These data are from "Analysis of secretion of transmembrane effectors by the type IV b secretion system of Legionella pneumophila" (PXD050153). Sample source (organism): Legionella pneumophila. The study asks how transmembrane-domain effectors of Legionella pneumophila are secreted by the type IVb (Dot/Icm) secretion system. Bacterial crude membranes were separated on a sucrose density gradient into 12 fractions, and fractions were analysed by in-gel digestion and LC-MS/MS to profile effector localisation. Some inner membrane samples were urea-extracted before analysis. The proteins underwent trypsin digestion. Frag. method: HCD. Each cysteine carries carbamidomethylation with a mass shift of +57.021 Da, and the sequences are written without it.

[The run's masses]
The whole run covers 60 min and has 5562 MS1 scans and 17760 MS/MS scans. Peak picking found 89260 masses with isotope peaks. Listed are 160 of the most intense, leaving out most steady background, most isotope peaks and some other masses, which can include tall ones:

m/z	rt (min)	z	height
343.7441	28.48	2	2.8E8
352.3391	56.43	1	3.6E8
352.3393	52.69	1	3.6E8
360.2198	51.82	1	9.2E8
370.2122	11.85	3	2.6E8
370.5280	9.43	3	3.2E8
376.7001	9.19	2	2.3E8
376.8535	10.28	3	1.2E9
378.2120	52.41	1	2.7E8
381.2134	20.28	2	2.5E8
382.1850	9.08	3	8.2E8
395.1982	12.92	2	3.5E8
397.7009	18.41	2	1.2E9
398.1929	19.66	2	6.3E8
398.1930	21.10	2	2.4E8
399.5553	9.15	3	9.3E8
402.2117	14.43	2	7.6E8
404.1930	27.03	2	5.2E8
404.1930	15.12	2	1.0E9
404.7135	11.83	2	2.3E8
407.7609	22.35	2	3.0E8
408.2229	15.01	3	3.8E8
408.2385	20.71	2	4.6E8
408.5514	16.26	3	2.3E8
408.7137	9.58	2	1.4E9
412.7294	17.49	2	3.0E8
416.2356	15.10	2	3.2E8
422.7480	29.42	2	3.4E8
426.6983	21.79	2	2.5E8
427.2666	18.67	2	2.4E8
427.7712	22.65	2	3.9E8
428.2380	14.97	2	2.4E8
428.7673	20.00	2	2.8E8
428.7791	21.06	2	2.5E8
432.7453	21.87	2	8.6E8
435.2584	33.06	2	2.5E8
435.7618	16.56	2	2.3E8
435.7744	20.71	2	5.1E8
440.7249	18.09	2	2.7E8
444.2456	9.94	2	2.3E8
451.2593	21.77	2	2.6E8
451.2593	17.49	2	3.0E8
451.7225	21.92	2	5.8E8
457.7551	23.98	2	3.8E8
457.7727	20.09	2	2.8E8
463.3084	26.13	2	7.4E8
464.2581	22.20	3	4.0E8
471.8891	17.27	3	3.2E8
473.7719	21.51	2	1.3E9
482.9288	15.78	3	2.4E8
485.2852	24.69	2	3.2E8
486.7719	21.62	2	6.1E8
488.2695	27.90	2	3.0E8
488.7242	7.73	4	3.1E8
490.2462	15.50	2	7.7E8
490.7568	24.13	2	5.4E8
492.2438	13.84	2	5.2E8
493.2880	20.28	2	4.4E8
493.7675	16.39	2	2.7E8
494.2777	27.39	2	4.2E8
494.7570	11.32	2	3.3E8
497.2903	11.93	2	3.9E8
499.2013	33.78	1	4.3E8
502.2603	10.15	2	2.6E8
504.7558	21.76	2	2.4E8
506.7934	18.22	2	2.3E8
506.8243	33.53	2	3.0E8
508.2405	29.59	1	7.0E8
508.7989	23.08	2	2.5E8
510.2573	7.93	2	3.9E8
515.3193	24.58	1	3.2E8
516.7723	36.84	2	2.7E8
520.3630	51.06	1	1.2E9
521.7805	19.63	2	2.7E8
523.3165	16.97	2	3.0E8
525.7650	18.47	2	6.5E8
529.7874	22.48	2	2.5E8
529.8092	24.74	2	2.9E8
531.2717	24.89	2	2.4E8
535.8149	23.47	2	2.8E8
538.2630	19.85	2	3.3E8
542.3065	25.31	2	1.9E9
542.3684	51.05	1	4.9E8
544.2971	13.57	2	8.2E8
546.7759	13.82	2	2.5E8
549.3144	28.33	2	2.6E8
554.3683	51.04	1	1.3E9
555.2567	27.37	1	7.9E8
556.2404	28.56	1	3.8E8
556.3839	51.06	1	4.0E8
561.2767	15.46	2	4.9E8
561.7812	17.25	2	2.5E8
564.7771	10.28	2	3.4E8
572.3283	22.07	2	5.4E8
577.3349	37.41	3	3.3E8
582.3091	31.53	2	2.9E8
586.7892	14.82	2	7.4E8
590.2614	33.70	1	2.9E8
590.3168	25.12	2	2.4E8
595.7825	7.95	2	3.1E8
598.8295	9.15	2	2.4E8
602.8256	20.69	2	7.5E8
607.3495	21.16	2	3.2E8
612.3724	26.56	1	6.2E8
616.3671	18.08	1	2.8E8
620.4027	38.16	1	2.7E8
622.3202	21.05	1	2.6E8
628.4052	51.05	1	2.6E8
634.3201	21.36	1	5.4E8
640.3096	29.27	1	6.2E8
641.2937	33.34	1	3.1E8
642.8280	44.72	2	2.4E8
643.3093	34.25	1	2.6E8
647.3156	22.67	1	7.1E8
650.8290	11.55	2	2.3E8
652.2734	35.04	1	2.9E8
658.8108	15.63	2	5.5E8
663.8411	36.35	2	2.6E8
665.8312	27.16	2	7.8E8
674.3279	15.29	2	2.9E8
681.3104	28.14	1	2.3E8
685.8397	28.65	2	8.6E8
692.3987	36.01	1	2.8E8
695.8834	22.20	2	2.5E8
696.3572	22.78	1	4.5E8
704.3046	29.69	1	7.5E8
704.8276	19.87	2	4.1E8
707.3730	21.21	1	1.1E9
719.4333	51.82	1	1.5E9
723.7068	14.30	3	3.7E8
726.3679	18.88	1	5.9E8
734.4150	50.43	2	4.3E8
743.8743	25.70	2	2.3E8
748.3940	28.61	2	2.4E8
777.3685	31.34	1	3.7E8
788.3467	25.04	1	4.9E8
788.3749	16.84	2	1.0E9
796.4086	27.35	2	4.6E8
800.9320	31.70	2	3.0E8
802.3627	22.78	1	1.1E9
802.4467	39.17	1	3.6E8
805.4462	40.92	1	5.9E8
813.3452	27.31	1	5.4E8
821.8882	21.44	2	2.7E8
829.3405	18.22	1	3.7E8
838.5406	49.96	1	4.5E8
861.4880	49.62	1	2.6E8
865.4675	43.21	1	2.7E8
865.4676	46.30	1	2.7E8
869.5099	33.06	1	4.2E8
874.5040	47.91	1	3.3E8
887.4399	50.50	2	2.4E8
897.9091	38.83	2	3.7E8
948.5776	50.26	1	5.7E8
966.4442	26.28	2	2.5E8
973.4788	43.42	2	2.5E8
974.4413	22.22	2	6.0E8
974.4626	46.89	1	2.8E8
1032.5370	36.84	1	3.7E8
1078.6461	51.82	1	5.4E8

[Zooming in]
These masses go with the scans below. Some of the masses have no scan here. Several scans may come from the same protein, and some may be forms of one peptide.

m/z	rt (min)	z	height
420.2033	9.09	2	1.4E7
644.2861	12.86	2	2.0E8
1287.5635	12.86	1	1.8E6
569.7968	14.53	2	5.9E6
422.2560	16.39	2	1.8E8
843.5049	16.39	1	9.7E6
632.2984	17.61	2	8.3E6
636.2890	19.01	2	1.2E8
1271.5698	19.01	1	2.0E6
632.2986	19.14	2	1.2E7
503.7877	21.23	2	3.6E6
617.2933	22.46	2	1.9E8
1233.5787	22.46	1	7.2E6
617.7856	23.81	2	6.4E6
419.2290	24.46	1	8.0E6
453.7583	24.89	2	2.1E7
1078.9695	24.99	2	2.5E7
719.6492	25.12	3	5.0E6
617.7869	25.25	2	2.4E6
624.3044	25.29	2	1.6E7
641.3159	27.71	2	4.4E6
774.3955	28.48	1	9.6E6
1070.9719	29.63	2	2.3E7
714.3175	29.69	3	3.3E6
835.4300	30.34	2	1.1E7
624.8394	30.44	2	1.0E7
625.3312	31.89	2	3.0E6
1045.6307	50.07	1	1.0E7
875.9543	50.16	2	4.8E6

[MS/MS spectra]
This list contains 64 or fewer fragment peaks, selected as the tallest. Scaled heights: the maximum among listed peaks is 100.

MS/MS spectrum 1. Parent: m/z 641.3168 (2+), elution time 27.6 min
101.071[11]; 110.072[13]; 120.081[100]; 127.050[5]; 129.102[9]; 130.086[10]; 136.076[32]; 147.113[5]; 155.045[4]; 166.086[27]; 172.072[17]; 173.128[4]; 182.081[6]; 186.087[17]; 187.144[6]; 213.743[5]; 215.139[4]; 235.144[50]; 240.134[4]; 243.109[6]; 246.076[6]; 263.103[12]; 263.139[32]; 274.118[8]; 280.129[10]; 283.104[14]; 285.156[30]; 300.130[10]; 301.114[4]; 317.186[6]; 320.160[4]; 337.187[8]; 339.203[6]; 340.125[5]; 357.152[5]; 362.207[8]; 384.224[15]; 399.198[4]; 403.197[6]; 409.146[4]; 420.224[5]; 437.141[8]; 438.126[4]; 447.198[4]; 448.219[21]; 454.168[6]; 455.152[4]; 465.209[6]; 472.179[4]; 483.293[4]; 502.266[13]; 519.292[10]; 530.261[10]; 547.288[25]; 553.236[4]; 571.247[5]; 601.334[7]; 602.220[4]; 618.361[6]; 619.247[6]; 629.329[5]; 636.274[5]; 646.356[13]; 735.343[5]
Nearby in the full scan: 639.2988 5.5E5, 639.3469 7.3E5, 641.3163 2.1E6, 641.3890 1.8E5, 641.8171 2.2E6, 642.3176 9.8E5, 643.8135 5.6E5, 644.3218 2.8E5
Call: YVGQVVGNQGNF (99%)
Peak labels: 101.07 is immonium Q, 120.08 is immonium F, 136.08 is immonium Y, 166.09 is y1, 172.07 is int(GN), 186.09 is int(GQ), 235.14 is a2, 243.11 is int(NQ), 263.10 is y2-17, 263.14 is b2, 280.13 is y2, 285.16 is int(VGQ), 300.13 is int(GNQ), 320.16 is b3, 357.15 is int(GNQG), 384.22 is int(VGQV), 399.20 is int(VGNQ), 420.22 is a4, 447.20 is y4-18, 448.22 is b4, 465.21 is y4, 519.29 is a5, 530.26 is b5-17, 547.29 is b5, 618.36 is a6, 619.25 is y6-17, 629.33 is b6-17, 636.27 is y6, 646.36 is b6, 735.34 is y7

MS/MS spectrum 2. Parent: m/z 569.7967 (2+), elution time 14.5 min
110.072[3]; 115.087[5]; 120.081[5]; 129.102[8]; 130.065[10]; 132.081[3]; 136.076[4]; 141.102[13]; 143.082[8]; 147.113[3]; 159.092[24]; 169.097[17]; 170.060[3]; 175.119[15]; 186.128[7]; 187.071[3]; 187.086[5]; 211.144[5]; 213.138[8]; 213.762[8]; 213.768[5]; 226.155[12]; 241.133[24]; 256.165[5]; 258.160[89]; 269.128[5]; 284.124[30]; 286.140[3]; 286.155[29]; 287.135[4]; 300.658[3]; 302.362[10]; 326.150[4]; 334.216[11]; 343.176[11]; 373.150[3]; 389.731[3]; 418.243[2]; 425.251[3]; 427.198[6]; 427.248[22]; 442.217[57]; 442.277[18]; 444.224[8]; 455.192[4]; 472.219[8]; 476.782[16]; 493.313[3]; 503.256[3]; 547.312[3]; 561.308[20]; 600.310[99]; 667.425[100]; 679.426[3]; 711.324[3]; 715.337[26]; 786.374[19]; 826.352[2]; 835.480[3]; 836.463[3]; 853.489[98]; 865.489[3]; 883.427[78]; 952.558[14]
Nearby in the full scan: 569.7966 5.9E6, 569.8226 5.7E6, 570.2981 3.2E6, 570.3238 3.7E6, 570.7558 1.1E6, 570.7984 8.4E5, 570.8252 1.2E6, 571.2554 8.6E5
Call: AAIPADPQAER (99%)
Peak labels: 115.09 is a2, 143.08 is b2, 175.12 is y1, 256.17 is b3, 284.12 is int(PAD), 286.16 is y2-18, 287.14 is y2-17, 300.66 is y5^2, 442.22 is y8^2, 503.26 is y4, 600.31 is y5, 715.34 is y6, 786.37 is y7, 883.43 is y8

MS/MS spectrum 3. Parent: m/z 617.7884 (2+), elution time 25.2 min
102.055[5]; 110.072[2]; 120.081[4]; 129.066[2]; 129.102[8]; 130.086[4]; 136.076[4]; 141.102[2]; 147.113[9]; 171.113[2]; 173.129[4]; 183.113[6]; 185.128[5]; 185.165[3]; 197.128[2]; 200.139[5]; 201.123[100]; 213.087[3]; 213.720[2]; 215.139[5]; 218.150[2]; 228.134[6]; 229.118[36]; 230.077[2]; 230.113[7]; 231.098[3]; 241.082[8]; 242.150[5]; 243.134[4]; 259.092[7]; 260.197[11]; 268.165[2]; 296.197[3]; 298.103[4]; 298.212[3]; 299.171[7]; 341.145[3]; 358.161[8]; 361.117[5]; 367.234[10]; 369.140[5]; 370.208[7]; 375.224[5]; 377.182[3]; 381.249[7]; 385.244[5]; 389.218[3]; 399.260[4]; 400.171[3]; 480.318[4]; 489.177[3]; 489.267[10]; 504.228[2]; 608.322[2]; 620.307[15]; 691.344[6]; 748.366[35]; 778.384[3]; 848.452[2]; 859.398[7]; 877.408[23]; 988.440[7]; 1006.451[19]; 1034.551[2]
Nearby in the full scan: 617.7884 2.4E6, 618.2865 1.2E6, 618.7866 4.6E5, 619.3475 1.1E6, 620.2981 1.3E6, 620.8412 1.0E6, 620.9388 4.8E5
Call: N[Deamidated]LEEGAMNDLK (90%)
Peak labels: 102.06 is immonium E, 129.07 is int(GA), 129.10 is y1-18, 130.09 is y1-17, 147.11 is y1, 201.12 is a2, 215.14 is int(LE-28), 229.12 is b2, 230.08 is int(ND), 231.10 is int(EE-28), 241.08 is int(EE-18), 243.13 is int(LE), 259.09 is int(EE), 260.20 is y2, 358.16 is b3, 361.12 is int(MND), 375.22 is y3, 489.27 is y4, 620.31 is y5, 691.34 is y6, 748.37 is y7, 859.40 is y8-18, 877.41 is y8, 988.44 is y9-18, 1006.45 is y9

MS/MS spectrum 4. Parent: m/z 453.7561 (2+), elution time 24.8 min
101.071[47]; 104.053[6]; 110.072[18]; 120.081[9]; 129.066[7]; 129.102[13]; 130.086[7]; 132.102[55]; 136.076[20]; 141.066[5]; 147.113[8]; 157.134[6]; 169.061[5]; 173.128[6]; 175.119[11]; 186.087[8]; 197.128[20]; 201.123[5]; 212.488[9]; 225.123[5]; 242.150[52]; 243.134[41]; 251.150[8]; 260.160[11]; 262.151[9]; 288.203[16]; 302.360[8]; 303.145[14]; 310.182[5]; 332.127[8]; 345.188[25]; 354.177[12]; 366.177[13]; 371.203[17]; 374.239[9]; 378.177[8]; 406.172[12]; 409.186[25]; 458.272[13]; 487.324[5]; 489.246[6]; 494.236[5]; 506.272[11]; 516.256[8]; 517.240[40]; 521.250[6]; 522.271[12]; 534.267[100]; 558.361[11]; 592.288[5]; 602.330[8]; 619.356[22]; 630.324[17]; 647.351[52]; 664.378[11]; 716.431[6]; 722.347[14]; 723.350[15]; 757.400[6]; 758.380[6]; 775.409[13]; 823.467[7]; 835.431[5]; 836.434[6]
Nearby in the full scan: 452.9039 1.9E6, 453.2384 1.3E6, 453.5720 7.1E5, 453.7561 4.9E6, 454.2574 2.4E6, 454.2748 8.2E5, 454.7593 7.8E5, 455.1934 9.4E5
Call: KGANYIQL (98%)
Peak labels: 101.07 is immonium Q, 129.07 is int(GA), 132.10 is y1, 136.08 is immonium Y, 186.09 is int(AN), 242.15 is y2-18, 243.13 is y2-17, 260.16 is y2, 354.18 is b4-17, 371.20 is b4, 406.17 is int(GANY), 506.27 is a5, 516.26 is b5-18, 517.24 is b5-17, 534.27 is b5, 619.36 is a6, 630.32 is b6-17, 647.35 is b6, 757.40 is b7-18, 758.38 is b7-17, 775.41 is b7

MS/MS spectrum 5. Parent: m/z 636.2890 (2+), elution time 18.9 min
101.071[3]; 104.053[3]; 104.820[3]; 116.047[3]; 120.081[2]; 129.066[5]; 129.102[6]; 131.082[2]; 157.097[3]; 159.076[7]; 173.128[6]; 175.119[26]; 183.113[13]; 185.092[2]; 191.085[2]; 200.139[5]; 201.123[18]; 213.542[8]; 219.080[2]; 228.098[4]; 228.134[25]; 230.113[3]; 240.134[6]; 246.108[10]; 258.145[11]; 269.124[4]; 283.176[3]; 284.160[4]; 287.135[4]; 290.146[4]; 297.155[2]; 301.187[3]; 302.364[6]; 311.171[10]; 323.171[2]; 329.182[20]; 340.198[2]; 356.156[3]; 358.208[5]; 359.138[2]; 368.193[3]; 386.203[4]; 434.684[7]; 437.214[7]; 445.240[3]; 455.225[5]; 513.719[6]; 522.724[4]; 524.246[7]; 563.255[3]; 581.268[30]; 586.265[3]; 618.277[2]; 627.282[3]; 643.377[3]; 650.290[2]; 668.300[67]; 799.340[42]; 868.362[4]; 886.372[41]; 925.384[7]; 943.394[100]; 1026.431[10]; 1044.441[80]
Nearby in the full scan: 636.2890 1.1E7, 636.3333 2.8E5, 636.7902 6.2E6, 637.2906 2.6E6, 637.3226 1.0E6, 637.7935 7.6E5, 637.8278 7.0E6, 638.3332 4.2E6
Call: AGVTGSMSGSFDR (99%)
Peak labels: 101.07 is a2, 104.05 is immonium M, 120.08 is immonium F, 129.07 is b2, 129.10 is int(GV-28), 131.08 is int(TG-28), 157.10 is int(GV), 159.08 is int(TG), 173.13 is int(VT-28), 175.12 is y1, 183.11 is int(VT-18), 191.09 is int(SM-28), 200.14 is a3, 201.12 is int(VT), 219.08 is int(SM), 228.10 is int(TGS-18), 228.13 is b3, 240.13 is int(GVT-18), 246.11 is int(TGS), 258.15 is int(GVT), 290.15 is y2, 301.19 is a4, 311.17 is b4-18, 329.18 is b4, 358.21 is a5, 368.19 is b5-18, 386.20 is b5, 434.68 is y8-18^2, 437.21 is y3, 455.23 is b6-18, 513.72 is y10-18^2, 522.72 is y10^2, 524.25 is y4, 563.26 is y5-18, 581.27 is y5, 586.27 is b7-18, 627.28 is precursor-18^2, 650.29 is y6-18, 668.30 is y6, 799.34 is y7, 868.36 is y8-18, 886.37 is y8, 925.38 is y9-18, 943.39 is y9, 1026.43 is y10-18, 1044.44 is y10

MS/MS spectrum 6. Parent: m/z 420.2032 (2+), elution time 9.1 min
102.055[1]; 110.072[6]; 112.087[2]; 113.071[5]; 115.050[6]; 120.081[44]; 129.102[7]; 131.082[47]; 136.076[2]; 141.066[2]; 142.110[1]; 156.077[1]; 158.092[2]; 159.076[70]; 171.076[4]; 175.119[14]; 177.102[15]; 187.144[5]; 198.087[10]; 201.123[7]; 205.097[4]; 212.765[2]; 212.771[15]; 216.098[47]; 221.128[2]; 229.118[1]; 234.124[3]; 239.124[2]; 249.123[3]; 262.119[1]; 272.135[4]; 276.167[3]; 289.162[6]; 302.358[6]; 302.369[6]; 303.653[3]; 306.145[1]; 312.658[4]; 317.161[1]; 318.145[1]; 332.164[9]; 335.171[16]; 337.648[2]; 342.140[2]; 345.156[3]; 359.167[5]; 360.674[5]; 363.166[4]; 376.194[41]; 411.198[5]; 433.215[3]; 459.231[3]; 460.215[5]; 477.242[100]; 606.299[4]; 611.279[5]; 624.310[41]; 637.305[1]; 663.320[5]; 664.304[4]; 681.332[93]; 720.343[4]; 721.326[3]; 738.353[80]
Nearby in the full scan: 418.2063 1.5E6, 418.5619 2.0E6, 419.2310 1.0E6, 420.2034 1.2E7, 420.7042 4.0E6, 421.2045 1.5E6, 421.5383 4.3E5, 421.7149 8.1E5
Call: TGGFTSNR (99%)
Peak labels: 112.09 is immonium R-17, 115.05 is int(GG), 120.08 is immonium F, 131.08 is a2, 141.07 is b2-18, 158.09 is y1-17, 159.08 is b2, 175.12 is y1, 177.10 is int(GF-28), 198.09 is b3-18, 205.10 is int(GF), 216.10 is b3, 221.13 is int(FT-28), 239.12 is y4^2, 249.12 is int(FT), 262.12 is int(GGF), 272.14 is y2-17, 289.16 is y2, 303.65 is y5-18^2, 306.15 is int(GFT), 312.66 is y5^2, 332.16 is y6-18^2, 335.17 is a4, 345.16 is b4-18, 359.17 is y3-17, 360.67 is y7-18^2, 363.17 is b4, 376.19 is y3, 411.20 is precursor-18^2, 459.23 is y4-18, 460.22 is y4-17, 477.24 is y4, 606.30 is y5-18, 624.31 is y5, 663.32 is y6-18, 664.30 is y6-17, 681.33 is y6, 720.34 is y7-18, 721.33 is y7-17, 738.35 is y7

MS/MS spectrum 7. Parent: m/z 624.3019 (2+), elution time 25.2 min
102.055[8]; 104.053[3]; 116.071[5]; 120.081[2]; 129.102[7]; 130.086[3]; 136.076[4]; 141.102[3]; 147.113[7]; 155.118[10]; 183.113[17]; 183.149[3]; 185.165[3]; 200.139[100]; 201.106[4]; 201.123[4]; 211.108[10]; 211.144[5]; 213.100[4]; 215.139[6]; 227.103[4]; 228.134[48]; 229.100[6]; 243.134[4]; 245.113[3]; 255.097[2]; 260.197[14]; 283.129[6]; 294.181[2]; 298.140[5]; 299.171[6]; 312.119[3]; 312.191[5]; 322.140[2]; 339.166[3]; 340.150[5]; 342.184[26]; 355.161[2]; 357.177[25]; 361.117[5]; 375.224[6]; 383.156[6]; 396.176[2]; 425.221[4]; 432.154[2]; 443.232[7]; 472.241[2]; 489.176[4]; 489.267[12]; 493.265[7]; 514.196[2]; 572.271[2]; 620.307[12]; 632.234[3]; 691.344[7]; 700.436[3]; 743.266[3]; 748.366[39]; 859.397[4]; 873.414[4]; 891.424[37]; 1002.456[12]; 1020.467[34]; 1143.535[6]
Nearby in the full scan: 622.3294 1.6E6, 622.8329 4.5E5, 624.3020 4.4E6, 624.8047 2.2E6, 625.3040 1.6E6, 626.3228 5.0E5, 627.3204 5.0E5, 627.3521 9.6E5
Compared with scan 3, this peptide measures about 13.03 Da heavier. The peaks in common include that scan's y1, y2, y3, y4, y5, y6 and y7.
Call: NLEE[Methyl]GAMNDLK (90%)
Peak labels: 102.06 is immonium E, 104.05 is immonium M, 129.10 is y1-18, 130.09 is y1-17, 147.11 is y1, 200.14 is a2, 211.11 is b2-17, 215.14 is int(LE-28), 228.13 is b2, 243.13 is int(LE), 260.20 is y2, 339.17 is b3-18, 340.15 is b3-17, 357.18 is b3, 361.12 is int(MND), 375.22 is y3, 432.15 is int(AMND), 472.24 is y4-17, 489.27 is y4, 620.31 is y5, 691.34 is y6, 748.37 is y7, 873.41 is y8-18, 891.42 is y8, 1002.46 is y9-18, 1020.47 is y9

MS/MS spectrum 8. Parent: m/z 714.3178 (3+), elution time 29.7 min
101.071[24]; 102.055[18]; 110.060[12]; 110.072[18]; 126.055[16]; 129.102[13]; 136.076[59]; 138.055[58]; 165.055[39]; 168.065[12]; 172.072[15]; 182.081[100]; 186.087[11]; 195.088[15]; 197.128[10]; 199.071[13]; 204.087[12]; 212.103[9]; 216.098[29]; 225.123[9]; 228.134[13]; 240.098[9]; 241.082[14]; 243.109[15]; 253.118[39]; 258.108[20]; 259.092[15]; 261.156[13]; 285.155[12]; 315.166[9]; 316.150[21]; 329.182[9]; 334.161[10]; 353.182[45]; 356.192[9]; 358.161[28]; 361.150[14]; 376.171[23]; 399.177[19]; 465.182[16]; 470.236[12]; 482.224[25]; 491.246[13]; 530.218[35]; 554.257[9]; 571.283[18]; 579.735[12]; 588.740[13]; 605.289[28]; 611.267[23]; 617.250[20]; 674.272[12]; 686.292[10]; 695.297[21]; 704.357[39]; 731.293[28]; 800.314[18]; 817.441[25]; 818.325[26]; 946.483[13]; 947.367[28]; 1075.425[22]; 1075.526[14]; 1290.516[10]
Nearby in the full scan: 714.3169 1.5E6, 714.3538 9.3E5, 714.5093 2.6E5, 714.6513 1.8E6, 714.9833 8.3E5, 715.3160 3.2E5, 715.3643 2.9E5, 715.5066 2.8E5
Call: HGGFMSGGSEQTNVTNLGNAY (99%)
Peak labels: 101.07 is immonium Q, 102.06 is immonium E, 110.07 is immonium H, 136.08 is immonium Y, 182.08 is y1, 195.09 is b2, 243.11 is int(GNA), 253.12 is y2, 285.16 is int(NLG), 315.17 is int(TNV), 329.18 is int(TNL), 356.19 is int(LGNA), 399.18 is b4, 465.18 is b10-18^2, 530.22 is b5, 579.74 is b12-18^2, 588.74 is b12^2, 617.25 is b6, 674.27 is b7, 686.29 is b14-18^2, 695.30 is b14^2, 731.29 is b8, 800.31 is b9-18, 818.33 is b9, 947.37 is b10, 1075.43 is b11, 1290.52 is b13

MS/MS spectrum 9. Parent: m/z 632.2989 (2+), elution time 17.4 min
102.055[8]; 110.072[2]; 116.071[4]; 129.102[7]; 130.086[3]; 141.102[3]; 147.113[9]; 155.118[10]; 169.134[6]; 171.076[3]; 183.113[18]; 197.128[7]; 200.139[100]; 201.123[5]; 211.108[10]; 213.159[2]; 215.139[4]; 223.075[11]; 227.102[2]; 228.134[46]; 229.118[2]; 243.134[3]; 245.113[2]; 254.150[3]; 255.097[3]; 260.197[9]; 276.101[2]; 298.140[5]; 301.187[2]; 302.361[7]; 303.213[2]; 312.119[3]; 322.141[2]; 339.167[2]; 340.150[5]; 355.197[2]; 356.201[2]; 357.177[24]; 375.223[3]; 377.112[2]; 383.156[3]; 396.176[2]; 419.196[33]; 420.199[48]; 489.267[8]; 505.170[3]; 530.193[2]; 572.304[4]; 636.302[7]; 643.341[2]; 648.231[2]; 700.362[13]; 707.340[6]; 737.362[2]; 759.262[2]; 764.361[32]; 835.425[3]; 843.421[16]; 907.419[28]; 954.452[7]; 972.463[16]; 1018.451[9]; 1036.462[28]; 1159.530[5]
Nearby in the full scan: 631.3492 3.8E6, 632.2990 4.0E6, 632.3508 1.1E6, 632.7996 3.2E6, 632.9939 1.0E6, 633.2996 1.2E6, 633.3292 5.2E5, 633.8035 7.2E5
Against scan 7, the neutral mass is about 15.99 Da heavier. The peaks in common include that scan's b2, b3, y1, y2, y3 and y4. Moved by the same mass: scan 7's y5 to 636.30, y6 to 707.34, y7 to 764.36, y8 to 907.42, y9 to 1036.46.
Call: NLEE[Methyl]GAM[Oxidation]NDLK (90%)
Peak labels: 102.06 is immonium E, 129.10 is y1-18, 130.09 is y1-17, 147.11 is y1, 200.14 is a2, 201.12 is int(DL-28), 211.11 is b2-17, 215.14 is int(LE-28), 228.13 is b2, 229.12 is int(DL), 243.13 is int(LE), 260.20 is y2, 276.10 is int(GAM[Oxidation]), 339.17 is b3-18, 340.15 is b3-17, 357.18 is b3, 375.22 is y3, 377.11 is int(M[Oxidation]ND), 489.27 is y4, 572.30 is y5-64, 636.30 is y5, 643.34 is y6-64, 700.36 is y7-64, 707.34 is y6, 764.36 is y7, 843.42 is y8-64, 907.42 is y8, 972.46 is y9-64, 1018.45 is y9-18, 1036.46 is y9

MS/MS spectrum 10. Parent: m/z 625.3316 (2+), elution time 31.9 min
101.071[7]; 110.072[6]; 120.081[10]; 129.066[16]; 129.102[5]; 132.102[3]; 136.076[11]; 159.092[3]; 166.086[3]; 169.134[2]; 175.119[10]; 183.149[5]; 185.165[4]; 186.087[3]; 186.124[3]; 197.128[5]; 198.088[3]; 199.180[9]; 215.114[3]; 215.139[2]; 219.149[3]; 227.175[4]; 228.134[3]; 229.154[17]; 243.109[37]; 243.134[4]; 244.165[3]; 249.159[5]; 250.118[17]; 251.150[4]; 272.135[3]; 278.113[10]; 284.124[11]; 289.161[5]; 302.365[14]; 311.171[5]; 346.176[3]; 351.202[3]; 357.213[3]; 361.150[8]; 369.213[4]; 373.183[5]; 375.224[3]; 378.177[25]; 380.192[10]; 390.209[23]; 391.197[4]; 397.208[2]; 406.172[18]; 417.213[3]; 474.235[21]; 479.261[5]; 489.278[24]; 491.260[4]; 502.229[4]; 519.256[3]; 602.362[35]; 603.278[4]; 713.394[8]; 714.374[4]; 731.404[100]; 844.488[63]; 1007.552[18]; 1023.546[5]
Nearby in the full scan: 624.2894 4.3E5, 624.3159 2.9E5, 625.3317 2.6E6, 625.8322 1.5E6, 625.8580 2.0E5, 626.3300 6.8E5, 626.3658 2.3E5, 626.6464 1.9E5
Call: GANYIQ[Deamidated]LVTNR (99%)
Peak labels: 101.07 is a2, 129.07 is b2, 136.08 is immonium Y, 175.12 is y1, 186.09 is int(AN), 215.11 is a3, 215.14 is int(IQ[Deamidated]-28), 243.11 is b3, 243.13 is int(IQ[Deamidated]), 250.12 is int(NY-28), 272.14 is y2-17, 278.11 is int(NY), 289.16 is y2, 373.18 is y3-17, 378.18 is a4, 390.21 is y3, 391.20 is int(NYI), 406.17 is b4, 489.28 is y4, 491.26 is a5, 502.23 is b5-17, 519.26 is b5, 602.36 is y5, 713.39 is y6-18, 714.37 is y6-17, 731.40 is y6, 844.49 is y7, 1007.55 is y8

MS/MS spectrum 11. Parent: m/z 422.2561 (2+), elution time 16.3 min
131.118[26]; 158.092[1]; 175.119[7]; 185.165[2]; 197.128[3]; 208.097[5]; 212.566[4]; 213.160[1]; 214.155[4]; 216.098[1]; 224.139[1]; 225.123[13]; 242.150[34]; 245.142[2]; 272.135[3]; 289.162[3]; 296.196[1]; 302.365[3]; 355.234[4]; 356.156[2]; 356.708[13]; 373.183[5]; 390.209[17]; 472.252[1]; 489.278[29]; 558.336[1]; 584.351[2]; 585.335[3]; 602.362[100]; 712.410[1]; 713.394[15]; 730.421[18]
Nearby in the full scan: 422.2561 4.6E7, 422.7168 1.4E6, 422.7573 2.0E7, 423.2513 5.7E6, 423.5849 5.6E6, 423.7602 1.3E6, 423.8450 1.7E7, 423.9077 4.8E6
Relative to scan 10, this peptide measures about 406.15 Da lighter. The peaks in common include that scan's y1, y2, y3, y4 and y5.
Call: IQLVTNR (99%)
Peak labels: 158.09 is y1-17, 175.12 is y1, 185.17 is int(LV-28), 213.16 is int(LV), 214.16 is a2, 216.10 is int(TN), 224.14 is b2-18, 225.12 is b2-17, 242.15 is b2, 245.14 is y4^2, 272.14 is y2-17, 289.16 is y2, 355.23 is b3, 356.71 is y6-18^2, 373.18 is y3-17, 390.21 is y3, 472.25 is y4-17, 489.28 is y4, 584.35 is y5-18, 585.34 is y5-17, 602.36 is y5, 712.41 is y6-18, 713.39 is y6-17, 730.42 is y6

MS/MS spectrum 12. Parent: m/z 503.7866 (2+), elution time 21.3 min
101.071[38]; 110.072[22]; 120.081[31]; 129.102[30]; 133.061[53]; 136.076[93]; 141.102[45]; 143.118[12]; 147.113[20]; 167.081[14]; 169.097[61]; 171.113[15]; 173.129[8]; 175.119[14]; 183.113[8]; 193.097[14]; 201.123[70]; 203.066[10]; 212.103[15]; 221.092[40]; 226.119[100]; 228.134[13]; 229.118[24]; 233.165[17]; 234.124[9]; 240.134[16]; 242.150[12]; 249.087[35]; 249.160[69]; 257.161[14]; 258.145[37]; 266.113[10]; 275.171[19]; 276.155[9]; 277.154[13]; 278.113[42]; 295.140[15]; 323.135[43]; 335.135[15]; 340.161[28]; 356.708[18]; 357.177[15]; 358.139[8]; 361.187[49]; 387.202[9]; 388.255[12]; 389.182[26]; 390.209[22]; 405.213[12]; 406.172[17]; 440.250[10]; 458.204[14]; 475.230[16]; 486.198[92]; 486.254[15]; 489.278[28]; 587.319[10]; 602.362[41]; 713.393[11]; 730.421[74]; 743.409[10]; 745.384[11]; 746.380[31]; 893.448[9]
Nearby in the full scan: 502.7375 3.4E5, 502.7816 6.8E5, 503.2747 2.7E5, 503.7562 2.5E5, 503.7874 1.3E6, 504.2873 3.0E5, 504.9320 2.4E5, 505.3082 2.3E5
Compared with scan 11, the neutral mass is about 163.06 Da heavier. Shared peaks include scan 11's y1, y3, y4, y5 and y6. Moved by the same mass: scan 11's b2 to 405.21 (b3 here).
Call: YIQLVTNR (99%)
Peak labels: 101.07 is immonium Q, 136.08 is immonium Y, 175.12 is y1, 249.16 is a2, 277.15 is b2, 356.71 is y6-18^2, 387.20 is b3-18, 390.21 is y3, 405.21 is b3, 489.28 is y4, 602.36 is y5, 713.39 is y6-17, 730.42 is y6

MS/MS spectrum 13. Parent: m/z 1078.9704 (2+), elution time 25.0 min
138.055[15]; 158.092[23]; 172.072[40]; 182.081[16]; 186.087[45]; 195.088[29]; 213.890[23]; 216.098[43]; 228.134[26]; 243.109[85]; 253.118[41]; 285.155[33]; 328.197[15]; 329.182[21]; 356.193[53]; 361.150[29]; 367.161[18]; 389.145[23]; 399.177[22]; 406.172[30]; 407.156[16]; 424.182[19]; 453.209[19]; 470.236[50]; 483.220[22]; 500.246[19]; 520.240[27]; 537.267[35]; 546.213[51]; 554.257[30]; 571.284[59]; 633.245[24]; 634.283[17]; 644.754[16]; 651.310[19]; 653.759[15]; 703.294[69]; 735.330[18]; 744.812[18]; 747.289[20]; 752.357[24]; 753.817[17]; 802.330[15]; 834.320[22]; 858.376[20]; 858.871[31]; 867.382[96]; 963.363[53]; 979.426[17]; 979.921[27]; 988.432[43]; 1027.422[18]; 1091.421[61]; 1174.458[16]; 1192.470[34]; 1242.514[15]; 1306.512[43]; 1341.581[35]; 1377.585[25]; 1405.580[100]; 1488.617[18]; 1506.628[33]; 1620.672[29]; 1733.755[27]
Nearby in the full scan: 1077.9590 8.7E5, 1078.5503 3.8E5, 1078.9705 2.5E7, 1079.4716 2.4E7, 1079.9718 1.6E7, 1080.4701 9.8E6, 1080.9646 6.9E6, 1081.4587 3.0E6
Relative to scan 8, this peptide measures about 15.99 Da heavier. The peaks in common include that scan's b2, b4, y1 and y2. Moved by the same mass: scan 8's b5 to 546.21, b6 to 633.25, b8 to 747.29, b9 to 834.32, b10 to 963.36.
Call: HGGFM[Oxidation]SGGSEQTNVTNLGNAY (99%)
Peak labels: 158.09 is int(NA-28), 172.07 is int(GN), 182.08 is y1, 186.09 is int(NA), 195.09 is b2, 216.10 is int(TN), 228.13 is int(NL), 243.11 is int(GNA), 253.12 is y2, 285.16 is int(NLG), 329.18 is int(TNL), 356.19 is int(LGNA), 367.16 is y3, 399.18 is b4, 406.17 is y4-18, 407.16 is y4-17, 424.18 is y4, 520.24 is y5-17, 537.27 is y5, 546.21 is b5, 633.25 is b6, 634.28 is y6-17, 644.75 is b13-18^2, 651.31 is y6, 653.76 is b13^2, 703.29 is b14^2, 735.33 is y7-17, 744.81 is b15-18^2, 747.29 is b8, 752.36 is y7, 753.82 is b15^2, 802.33 is b16-17^2, 834.32 is b9, 858.38 is b17-18^2, 858.87 is b17-17^2, 867.38 is b17^2, 963.36 is b10, 979.43 is b20-18^2, 979.92 is b20-17^2, 988.43 is b20^2, 1027.42 is b11-64, 1091.42 is b11, 1174.46 is b12-18, 1192.47 is b12, 1242.51 is b13-64, 1306.51 is b13, 1341.58 is b14-64, 1377.59 is a14, 1405.58 is b14, 1488.62 is b15-18, 1506.63 is b15, 1620.67 is b16, 1733.76 is b17

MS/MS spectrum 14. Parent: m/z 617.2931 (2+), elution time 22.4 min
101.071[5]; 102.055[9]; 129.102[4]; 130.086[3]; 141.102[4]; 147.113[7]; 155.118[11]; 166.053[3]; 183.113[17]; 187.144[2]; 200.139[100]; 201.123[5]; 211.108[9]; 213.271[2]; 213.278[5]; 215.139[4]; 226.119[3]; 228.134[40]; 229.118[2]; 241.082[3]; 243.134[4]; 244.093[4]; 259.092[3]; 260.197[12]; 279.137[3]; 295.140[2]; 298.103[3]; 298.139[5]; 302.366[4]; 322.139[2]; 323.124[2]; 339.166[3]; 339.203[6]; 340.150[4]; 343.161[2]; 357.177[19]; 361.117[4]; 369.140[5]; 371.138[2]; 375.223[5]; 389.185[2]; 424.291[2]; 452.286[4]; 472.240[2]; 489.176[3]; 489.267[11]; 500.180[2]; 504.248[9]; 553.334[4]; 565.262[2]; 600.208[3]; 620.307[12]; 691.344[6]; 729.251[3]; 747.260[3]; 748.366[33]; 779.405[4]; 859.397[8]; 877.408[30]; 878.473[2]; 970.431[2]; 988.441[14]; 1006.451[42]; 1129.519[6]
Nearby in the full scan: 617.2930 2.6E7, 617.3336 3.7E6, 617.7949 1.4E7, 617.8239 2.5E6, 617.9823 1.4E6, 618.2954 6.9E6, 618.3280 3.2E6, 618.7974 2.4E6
Compared with scan 3, this peptide measures about 0.99 Da lighter. Shared peaks include that scan's y2, y3, y4, y5, y6, y7, y8 and y9. Moved by the same mass: scan 3's b2 to 228.13, b3 to 357.18.
Call: NLEEGAMNDLK (99%)
Peak labels: 102.06 is immonium E, 129.10 is y1-18, 130.09 is y1-17, 147.11 is y1, 200.14 is a2, 201.12 is int(DL-28), 211.11 is b2-17, 215.14 is int(LE-28), 228.13 is b2, 229.12 is int(DL), 241.08 is int(EE-18), 243.13 is int(LE), 259.09 is int(EE), 260.20 is y2, 339.17 is b3-18, 340.15 is b3-17, 343.16 is int(NDL), 357.18 is b3, 361.12 is int(MND), 375.22 is y3, 472.24 is y4-17, 489.27 is y4, 620.31 is y5, 691.34 is y6, 748.37 is y7, 859.40 is y8-18, 877.41 is y8, 988.44 is y9-18, 1006.45 is y9

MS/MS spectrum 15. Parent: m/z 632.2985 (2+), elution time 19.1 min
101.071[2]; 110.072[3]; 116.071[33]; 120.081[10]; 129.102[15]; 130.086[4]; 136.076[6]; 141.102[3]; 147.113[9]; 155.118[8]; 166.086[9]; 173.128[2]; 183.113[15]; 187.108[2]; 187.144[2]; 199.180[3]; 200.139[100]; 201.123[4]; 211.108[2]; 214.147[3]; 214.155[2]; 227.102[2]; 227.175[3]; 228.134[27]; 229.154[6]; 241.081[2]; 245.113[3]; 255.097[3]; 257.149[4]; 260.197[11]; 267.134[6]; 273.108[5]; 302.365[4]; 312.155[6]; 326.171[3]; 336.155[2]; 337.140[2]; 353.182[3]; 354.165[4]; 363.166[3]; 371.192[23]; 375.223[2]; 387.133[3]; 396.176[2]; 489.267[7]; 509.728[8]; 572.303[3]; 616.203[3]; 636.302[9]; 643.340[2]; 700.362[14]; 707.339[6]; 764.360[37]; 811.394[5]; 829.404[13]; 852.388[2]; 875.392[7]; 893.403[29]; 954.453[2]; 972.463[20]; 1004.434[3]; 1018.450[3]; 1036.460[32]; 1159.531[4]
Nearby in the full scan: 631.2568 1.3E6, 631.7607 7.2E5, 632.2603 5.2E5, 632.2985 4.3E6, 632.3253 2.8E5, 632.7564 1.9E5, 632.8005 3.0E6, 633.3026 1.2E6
The same precursor as scan 9, but 2 min later. A modification may sit on another residue here, which would move the fragments between the two sites. Recurring here: that scan's y1, y2, y3, y4, y5, y6, y7 and y9.
Call: NLE[Methyl]EGAM[Oxidation]NDLK (90%)
Peak labels: 129.10 is y1-18, 130.09 is y1-17, 147.11 is y1, 200.14 is a2, 211.11 is b2-17, 228.13 is b2, 229.15 is int(LE[Methyl]-28), 245.11 is int(E[Methyl]E-28), 255.10 is int(E[Methyl]E-18), 257.15 is int(LE[Methyl]), 260.20 is y2, 273.11 is int(E[Methyl]E), 353.18 is b3-18, 354.17 is b3-17, 371.19 is b3, 375.22 is y3, 489.27 is y4, 509.73 is y9-18^2, 572.30 is y5-64, 636.30 is y5, 643.34 is y6-64, 700.36 is y7-64, 707.34 is y6, 764.36 is y7, 829.40 is y8-64, 875.39 is y8-18, 893.40 is y8, 972.46 is y9-64, 1018.45 is y9-18, 1036.46 is y9

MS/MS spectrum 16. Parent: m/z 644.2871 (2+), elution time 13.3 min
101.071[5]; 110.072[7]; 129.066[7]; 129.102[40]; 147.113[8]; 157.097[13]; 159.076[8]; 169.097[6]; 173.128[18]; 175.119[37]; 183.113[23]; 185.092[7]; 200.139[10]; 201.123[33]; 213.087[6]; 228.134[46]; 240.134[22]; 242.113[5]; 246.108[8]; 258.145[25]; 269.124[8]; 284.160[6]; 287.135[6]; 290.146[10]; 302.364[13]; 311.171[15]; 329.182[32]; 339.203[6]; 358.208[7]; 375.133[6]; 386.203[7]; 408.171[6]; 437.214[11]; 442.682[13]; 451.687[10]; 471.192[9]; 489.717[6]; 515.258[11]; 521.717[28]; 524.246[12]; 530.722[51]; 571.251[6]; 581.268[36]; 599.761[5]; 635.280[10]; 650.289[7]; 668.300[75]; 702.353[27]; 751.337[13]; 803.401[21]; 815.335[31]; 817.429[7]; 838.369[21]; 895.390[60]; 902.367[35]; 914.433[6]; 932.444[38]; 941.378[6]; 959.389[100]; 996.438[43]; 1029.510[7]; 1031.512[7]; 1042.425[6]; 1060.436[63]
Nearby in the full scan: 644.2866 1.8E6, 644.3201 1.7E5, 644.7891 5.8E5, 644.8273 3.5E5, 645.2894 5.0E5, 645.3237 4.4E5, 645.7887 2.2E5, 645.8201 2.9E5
Relative to scan 5, this peptide measures about 16.00 Da heavier. Shared peaks include that scan's b4, b5, y1, y2, y3, y4, y5 and y6. Shifted by that mass, divided by the ion's charge: scan 5's y7 to 815.34, y8 to 902.37, y9 to 959.39, y10 to 1060.44, y10^2 to 530.72.
Call: AGVTGSM[Oxidation]SGSFDR (99%)
Peak labels: 101.07 is a2, 129.07 is b2, 129.10 is int(GV-28), 157.10 is int(GV), 159.08 is int(TG), 173.13 is int(VT-28), 175.12 is y1, 183.11 is int(VT-18), 200.14 is a3, 201.12 is int(VT), 228.13 is b3, 240.13 is int(GVT-18), 246.11 is int(TGS), 258.15 is int(GVT), 290.15 is y2, 311.17 is b4-18, 329.18 is b4, 358.21 is a5, 386.20 is b5, 408.17 is y7^2, 437.21 is y3, 442.68 is y8-18^2, 451.69 is y8^2, 471.19 is y9-18^2, 521.72 is y10-18^2, 524.25 is y4, 530.72 is y10^2, 571.25 is y11-18^2, 581.27 is y5, 599.76 is y12-18^2, 635.28 is precursor-18^2, 650.29 is y6-18, 668.30 is y6, 751.34 is y7-64, 815.34 is y7, 838.37 is y8-64, 895.39 is y9-64, 902.37 is y8, 941.38 is y9-18, 959.39 is y9, 996.44 is y10-64, 1042.43 is y10-18, 1060.44 is y10

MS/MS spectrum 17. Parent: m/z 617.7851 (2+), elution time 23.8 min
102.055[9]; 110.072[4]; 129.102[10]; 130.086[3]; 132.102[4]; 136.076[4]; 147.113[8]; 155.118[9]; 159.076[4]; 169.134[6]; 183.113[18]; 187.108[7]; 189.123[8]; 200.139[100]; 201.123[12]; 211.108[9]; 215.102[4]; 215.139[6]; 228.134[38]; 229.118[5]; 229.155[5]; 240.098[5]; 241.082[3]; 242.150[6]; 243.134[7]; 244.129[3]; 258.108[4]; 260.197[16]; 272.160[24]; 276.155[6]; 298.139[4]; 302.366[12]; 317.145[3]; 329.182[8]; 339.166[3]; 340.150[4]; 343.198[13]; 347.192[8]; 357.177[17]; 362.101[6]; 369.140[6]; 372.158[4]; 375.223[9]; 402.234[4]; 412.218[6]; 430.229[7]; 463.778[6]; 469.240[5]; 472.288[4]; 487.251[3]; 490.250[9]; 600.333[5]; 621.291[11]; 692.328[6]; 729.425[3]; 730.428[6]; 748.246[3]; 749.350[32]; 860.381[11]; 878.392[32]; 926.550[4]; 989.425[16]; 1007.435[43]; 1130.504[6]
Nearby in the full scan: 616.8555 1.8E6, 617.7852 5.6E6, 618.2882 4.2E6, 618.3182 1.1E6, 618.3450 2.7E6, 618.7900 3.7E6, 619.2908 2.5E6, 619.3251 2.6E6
The same precursor as scan 3. A modification may sit on another residue here, which would move the fragments between the two sites. Shared peaks include scan 3's y1, y2 and y3.
Call: NLEEGAMN[Deamidated]DLK (99%)
Peak labels: 102.06 is immonium E, 129.10 is y1-18, 130.09 is y1-17, 147.11 is y1, 200.14 is a2, 201.12 is int(DL-28), 211.11 is b2-17, 215.14 is int(LE-28), 228.13 is b2, 229.12 is int(DL), 240.10 is int(EGA-18), 243.13 is int(LE), 258.11 is int(EGA), 260.20 is y2, 329.18 is a3, 339.17 is b3-18, 340.15 is b3-17, 357.18 is b3, 362.10 is int(MN[Deamidated]D), 375.22 is y3, 490.25 is y4, 621.29 is y5, 692.33 is y6, 749.35 is y7, 860.38 is y8-18, 878.39 is y8, 989.43 is y9-18, 1007.44 is y9

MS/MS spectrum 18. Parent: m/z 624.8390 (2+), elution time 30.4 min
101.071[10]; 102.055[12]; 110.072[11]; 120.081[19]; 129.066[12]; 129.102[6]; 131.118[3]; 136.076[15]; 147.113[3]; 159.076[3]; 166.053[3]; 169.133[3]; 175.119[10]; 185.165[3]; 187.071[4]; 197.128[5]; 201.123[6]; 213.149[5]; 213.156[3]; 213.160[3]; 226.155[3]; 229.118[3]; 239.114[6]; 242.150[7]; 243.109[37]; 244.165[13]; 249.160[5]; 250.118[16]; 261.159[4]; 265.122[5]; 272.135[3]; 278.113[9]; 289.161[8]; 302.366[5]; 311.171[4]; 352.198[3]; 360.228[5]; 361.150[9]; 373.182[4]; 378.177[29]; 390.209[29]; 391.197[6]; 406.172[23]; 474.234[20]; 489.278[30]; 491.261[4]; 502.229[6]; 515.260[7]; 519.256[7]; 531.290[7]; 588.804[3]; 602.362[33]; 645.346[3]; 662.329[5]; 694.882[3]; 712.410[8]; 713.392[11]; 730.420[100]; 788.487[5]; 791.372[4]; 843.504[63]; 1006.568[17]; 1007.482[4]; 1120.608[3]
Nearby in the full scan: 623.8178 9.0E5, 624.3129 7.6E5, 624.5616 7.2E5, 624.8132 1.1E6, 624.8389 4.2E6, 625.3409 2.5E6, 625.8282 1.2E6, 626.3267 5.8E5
Against scan 10, the neutral mass is about 0.99 Da lighter. The peaks in common include that scan's b3, b4, b5, y1, y2, y3, y4 and y5. Shifted by that mass: scan 10's y6 to 730.42, y7 to 843.50, y8 to 1006.57.
Call: GANYIQLVTNR (99%)
Peak labels: 101.07 is a2, 129.07 is b2, 136.08 is immonium Y, 175.12 is y1, 185.17 is int(LV-28), 201.12 is int(VT), 213.16 is int(LV), 242.15 is int(IQ), 243.11 is b3, 250.12 is int(NY-28), 272.14 is y2-17, 278.11 is int(NY), 289.16 is y2, 373.18 is y3-17, 378.18 is a4, 390.21 is y3, 391.20 is int(NYI), 406.17 is b4, 489.28 is y4, 491.26 is a5, 502.23 is b5-17, 519.26 is b5, 602.36 is y5, 712.41 is y6-18, 713.39 is y6-17, 730.42 is y6, 843.50 is y7, 1006.57 is y8, 1120.61 is y9

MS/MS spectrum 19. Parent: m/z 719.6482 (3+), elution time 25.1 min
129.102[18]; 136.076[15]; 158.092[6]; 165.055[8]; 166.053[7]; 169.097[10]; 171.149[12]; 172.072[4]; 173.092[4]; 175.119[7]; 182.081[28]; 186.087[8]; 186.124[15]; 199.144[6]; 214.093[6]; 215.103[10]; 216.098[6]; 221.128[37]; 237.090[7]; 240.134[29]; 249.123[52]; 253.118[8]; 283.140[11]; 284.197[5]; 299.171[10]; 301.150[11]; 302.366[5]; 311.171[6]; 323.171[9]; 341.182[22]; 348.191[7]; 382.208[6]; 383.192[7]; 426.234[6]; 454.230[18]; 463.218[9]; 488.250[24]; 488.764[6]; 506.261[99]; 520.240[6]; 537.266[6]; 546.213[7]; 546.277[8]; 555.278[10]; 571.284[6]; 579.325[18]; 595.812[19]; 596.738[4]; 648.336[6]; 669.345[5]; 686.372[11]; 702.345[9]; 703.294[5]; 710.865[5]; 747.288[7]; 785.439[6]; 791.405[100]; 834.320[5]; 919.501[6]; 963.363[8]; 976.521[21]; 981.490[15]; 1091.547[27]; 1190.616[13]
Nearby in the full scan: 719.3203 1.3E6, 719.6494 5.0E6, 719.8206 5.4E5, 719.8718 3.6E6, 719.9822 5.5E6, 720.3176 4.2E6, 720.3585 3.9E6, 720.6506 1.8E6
The same neutral mass as scan 13, at another charge and at about the same time. Recurring here: scan 13's b5, b8, b9, b10, b14^2, y1, y2 and y5.
Call: HGGFM[Oxidation]SGGSEQTNVTNLGNAY (90%)
Peak labels: 136.08 is immonium Y, 182.08 is y1, 253.12 is y2, 520.24 is y5-17, 537.27 is y5, 546.21 is b5, 596.74 is b12^2, 703.29 is b14^2, 747.29 is b8, 834.32 is b9, 963.36 is b10

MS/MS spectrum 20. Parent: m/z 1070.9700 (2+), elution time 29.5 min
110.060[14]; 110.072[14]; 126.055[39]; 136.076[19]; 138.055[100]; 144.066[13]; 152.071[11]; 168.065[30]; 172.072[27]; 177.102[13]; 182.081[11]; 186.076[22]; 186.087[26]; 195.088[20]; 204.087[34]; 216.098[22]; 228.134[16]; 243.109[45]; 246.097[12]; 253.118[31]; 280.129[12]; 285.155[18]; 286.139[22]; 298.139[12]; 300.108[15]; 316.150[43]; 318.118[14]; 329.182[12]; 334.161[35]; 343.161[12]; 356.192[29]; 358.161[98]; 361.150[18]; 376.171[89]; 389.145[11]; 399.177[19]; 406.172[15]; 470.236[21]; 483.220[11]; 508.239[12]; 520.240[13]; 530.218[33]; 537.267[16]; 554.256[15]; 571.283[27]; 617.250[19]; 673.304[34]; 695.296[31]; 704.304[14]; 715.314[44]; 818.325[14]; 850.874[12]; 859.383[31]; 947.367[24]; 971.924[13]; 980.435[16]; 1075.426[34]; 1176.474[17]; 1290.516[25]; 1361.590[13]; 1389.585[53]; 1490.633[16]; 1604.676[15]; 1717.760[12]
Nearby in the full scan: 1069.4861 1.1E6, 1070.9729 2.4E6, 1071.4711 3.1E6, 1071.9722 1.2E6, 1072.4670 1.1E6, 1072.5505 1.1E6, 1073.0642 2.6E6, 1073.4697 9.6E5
The same neutral mass as scan 8, at another charge and at about the same time. The peaks in common include that scan's b6, b9, b10, b11, b13, b14^2, y1 and y2.
Call: HGGFMSGGSEQTNVTNLGNAY (99%)
Peak labels: 110.07 is immonium H, 136.08 is immonium Y, 182.08 is y1, 195.09 is b2, 243.11 is int(GNA), 253.12 is y2, 285.16 is int(NLG), 329.18 is int(TNL), 356.19 is int(LGNA), 399.18 is b4, 406.17 is y4-18, 520.24 is y5-17, 530.22 is b5, 537.27 is y5, 617.25 is b6, 695.30 is b14^2, 818.33 is b9, 850.87 is b17-17^2, 859.38 is b17^2, 947.37 is b10, 971.92 is b20-17^2, 980.44 is b20^2, 1075.43 is b11, 1176.47 is b12, 1290.52 is b13, 1361.59 is a14, 1389.59 is b14, 1490.63 is b15, 1604.68 is b16, 1717.76 is b17

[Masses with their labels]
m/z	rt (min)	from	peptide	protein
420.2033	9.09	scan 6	TGGFTSNR	Cytochrome c type biogenesis protein CycH (A0A128KZU2)
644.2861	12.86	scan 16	AGVTGSM[Oxidation]SGSFDR	Cytochrome c type biogenesis protein CycH (A0A128KZU2)
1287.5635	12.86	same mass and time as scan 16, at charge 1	AGVTGSM[Oxidation]SGSFDR	Cytochrome c type biogenesis protein CycH (A0A128KZU2)
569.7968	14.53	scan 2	AAIPADPQAER	Cytochrome c type biogenesis protein CycH (A0A128KZU2)
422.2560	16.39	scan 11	IQLVTNR	Cytochrome c type biogenesis protein CycH (A0A128KZU2)
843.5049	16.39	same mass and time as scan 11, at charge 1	IQLVTNR	Cytochrome c type biogenesis protein CycH (A0A128KZU2)
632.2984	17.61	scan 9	NLEE[Methyl]GAM[Oxidation]NDLK	Cytochrome c type biogenesis protein CycH (A0A128KZU2)
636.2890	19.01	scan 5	AGVTGSMSGSFDR	Cytochrome c type biogenesis protein CycH (A0A128KZU2)
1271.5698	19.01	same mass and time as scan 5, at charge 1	AGVTGSMSGSFDR	Cytochrome c type biogenesis protein CycH (A0A128KZU2)
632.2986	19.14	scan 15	NLE[Methyl]EGAM[Oxidation]NDLK	Cytochrome c type biogenesis protein CycH (A0A128KZU2)
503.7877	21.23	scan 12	YIQLVTNR	Cytochrome c type biogenesis protein CycH (A0A128KZU2)
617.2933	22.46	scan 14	NLEEGAMNDLK	Cytochrome c type biogenesis protein CycH (A0A128KZU2)
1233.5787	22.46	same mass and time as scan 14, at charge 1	NLEEGAMNDLK	Cytochrome c type biogenesis protein CycH (A0A128KZU2)
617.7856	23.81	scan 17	NLEEGAMN[Deamidated]DLK	Cytochrome c type biogenesis protein CycH (A0A128KZU2)
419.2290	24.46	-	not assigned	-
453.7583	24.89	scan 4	KGANYIQL	Cytochrome c type biogenesis protein CycH (A0A128KZU2)
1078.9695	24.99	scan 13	HGGFM[Oxidation]SGGSEQTNVTNLGNAY	Cytochrome c type biogenesis protein CycH (A0A128KZU2)
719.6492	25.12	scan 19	HGGFM[Oxidation]SGGSEQTNVTNLGNAY	Cytochrome c type biogenesis protein CycH (A0A128KZU2)
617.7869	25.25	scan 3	N[Deamidated]LEEGAMNDLK	Cytochrome c type biogenesis protein CycH (A0A128KZU2)
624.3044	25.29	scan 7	NLEE[Methyl]GAMNDLK	Cytochrome c type biogenesis protein CycH (A0A128KZU2)
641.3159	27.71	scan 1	YVGQVVGNQGNF	Cytochrome c type biogenesis protein CycH (A0A128KZU2)
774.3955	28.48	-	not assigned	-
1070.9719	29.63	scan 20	HGGFMSGGSEQTNVTNLGNAY	Cytochrome c type biogenesis protein CycH (A0A128KZU2)
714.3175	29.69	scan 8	HGGFMSGGSEQTNVTNLGNAY	Cytochrome c type biogenesis protein CycH (A0A128KZU2)
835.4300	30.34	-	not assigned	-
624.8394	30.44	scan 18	GANYIQLVTNR	Cytochrome c type biogenesis protein CycH (A0A128KZU2)
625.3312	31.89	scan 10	GANYIQ[Deamidated]LVTNR	Cytochrome c type biogenesis protein CycH (A0A128KZU2)
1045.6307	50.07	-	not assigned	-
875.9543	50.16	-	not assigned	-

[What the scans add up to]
- Scans 1, 2, 3, 4, 5, 6, 7, 8, 9, 10, 11, 12, 13, 14, 15, 16, 17, 18, 19 and 20: 10 peptides of Cytochrome c type biogenesis protein CycH (JBK99_10270, A0A128KZU2). These scans cover residues 18-28, 42-53, 55-73 and 79-124 of its 134 residues.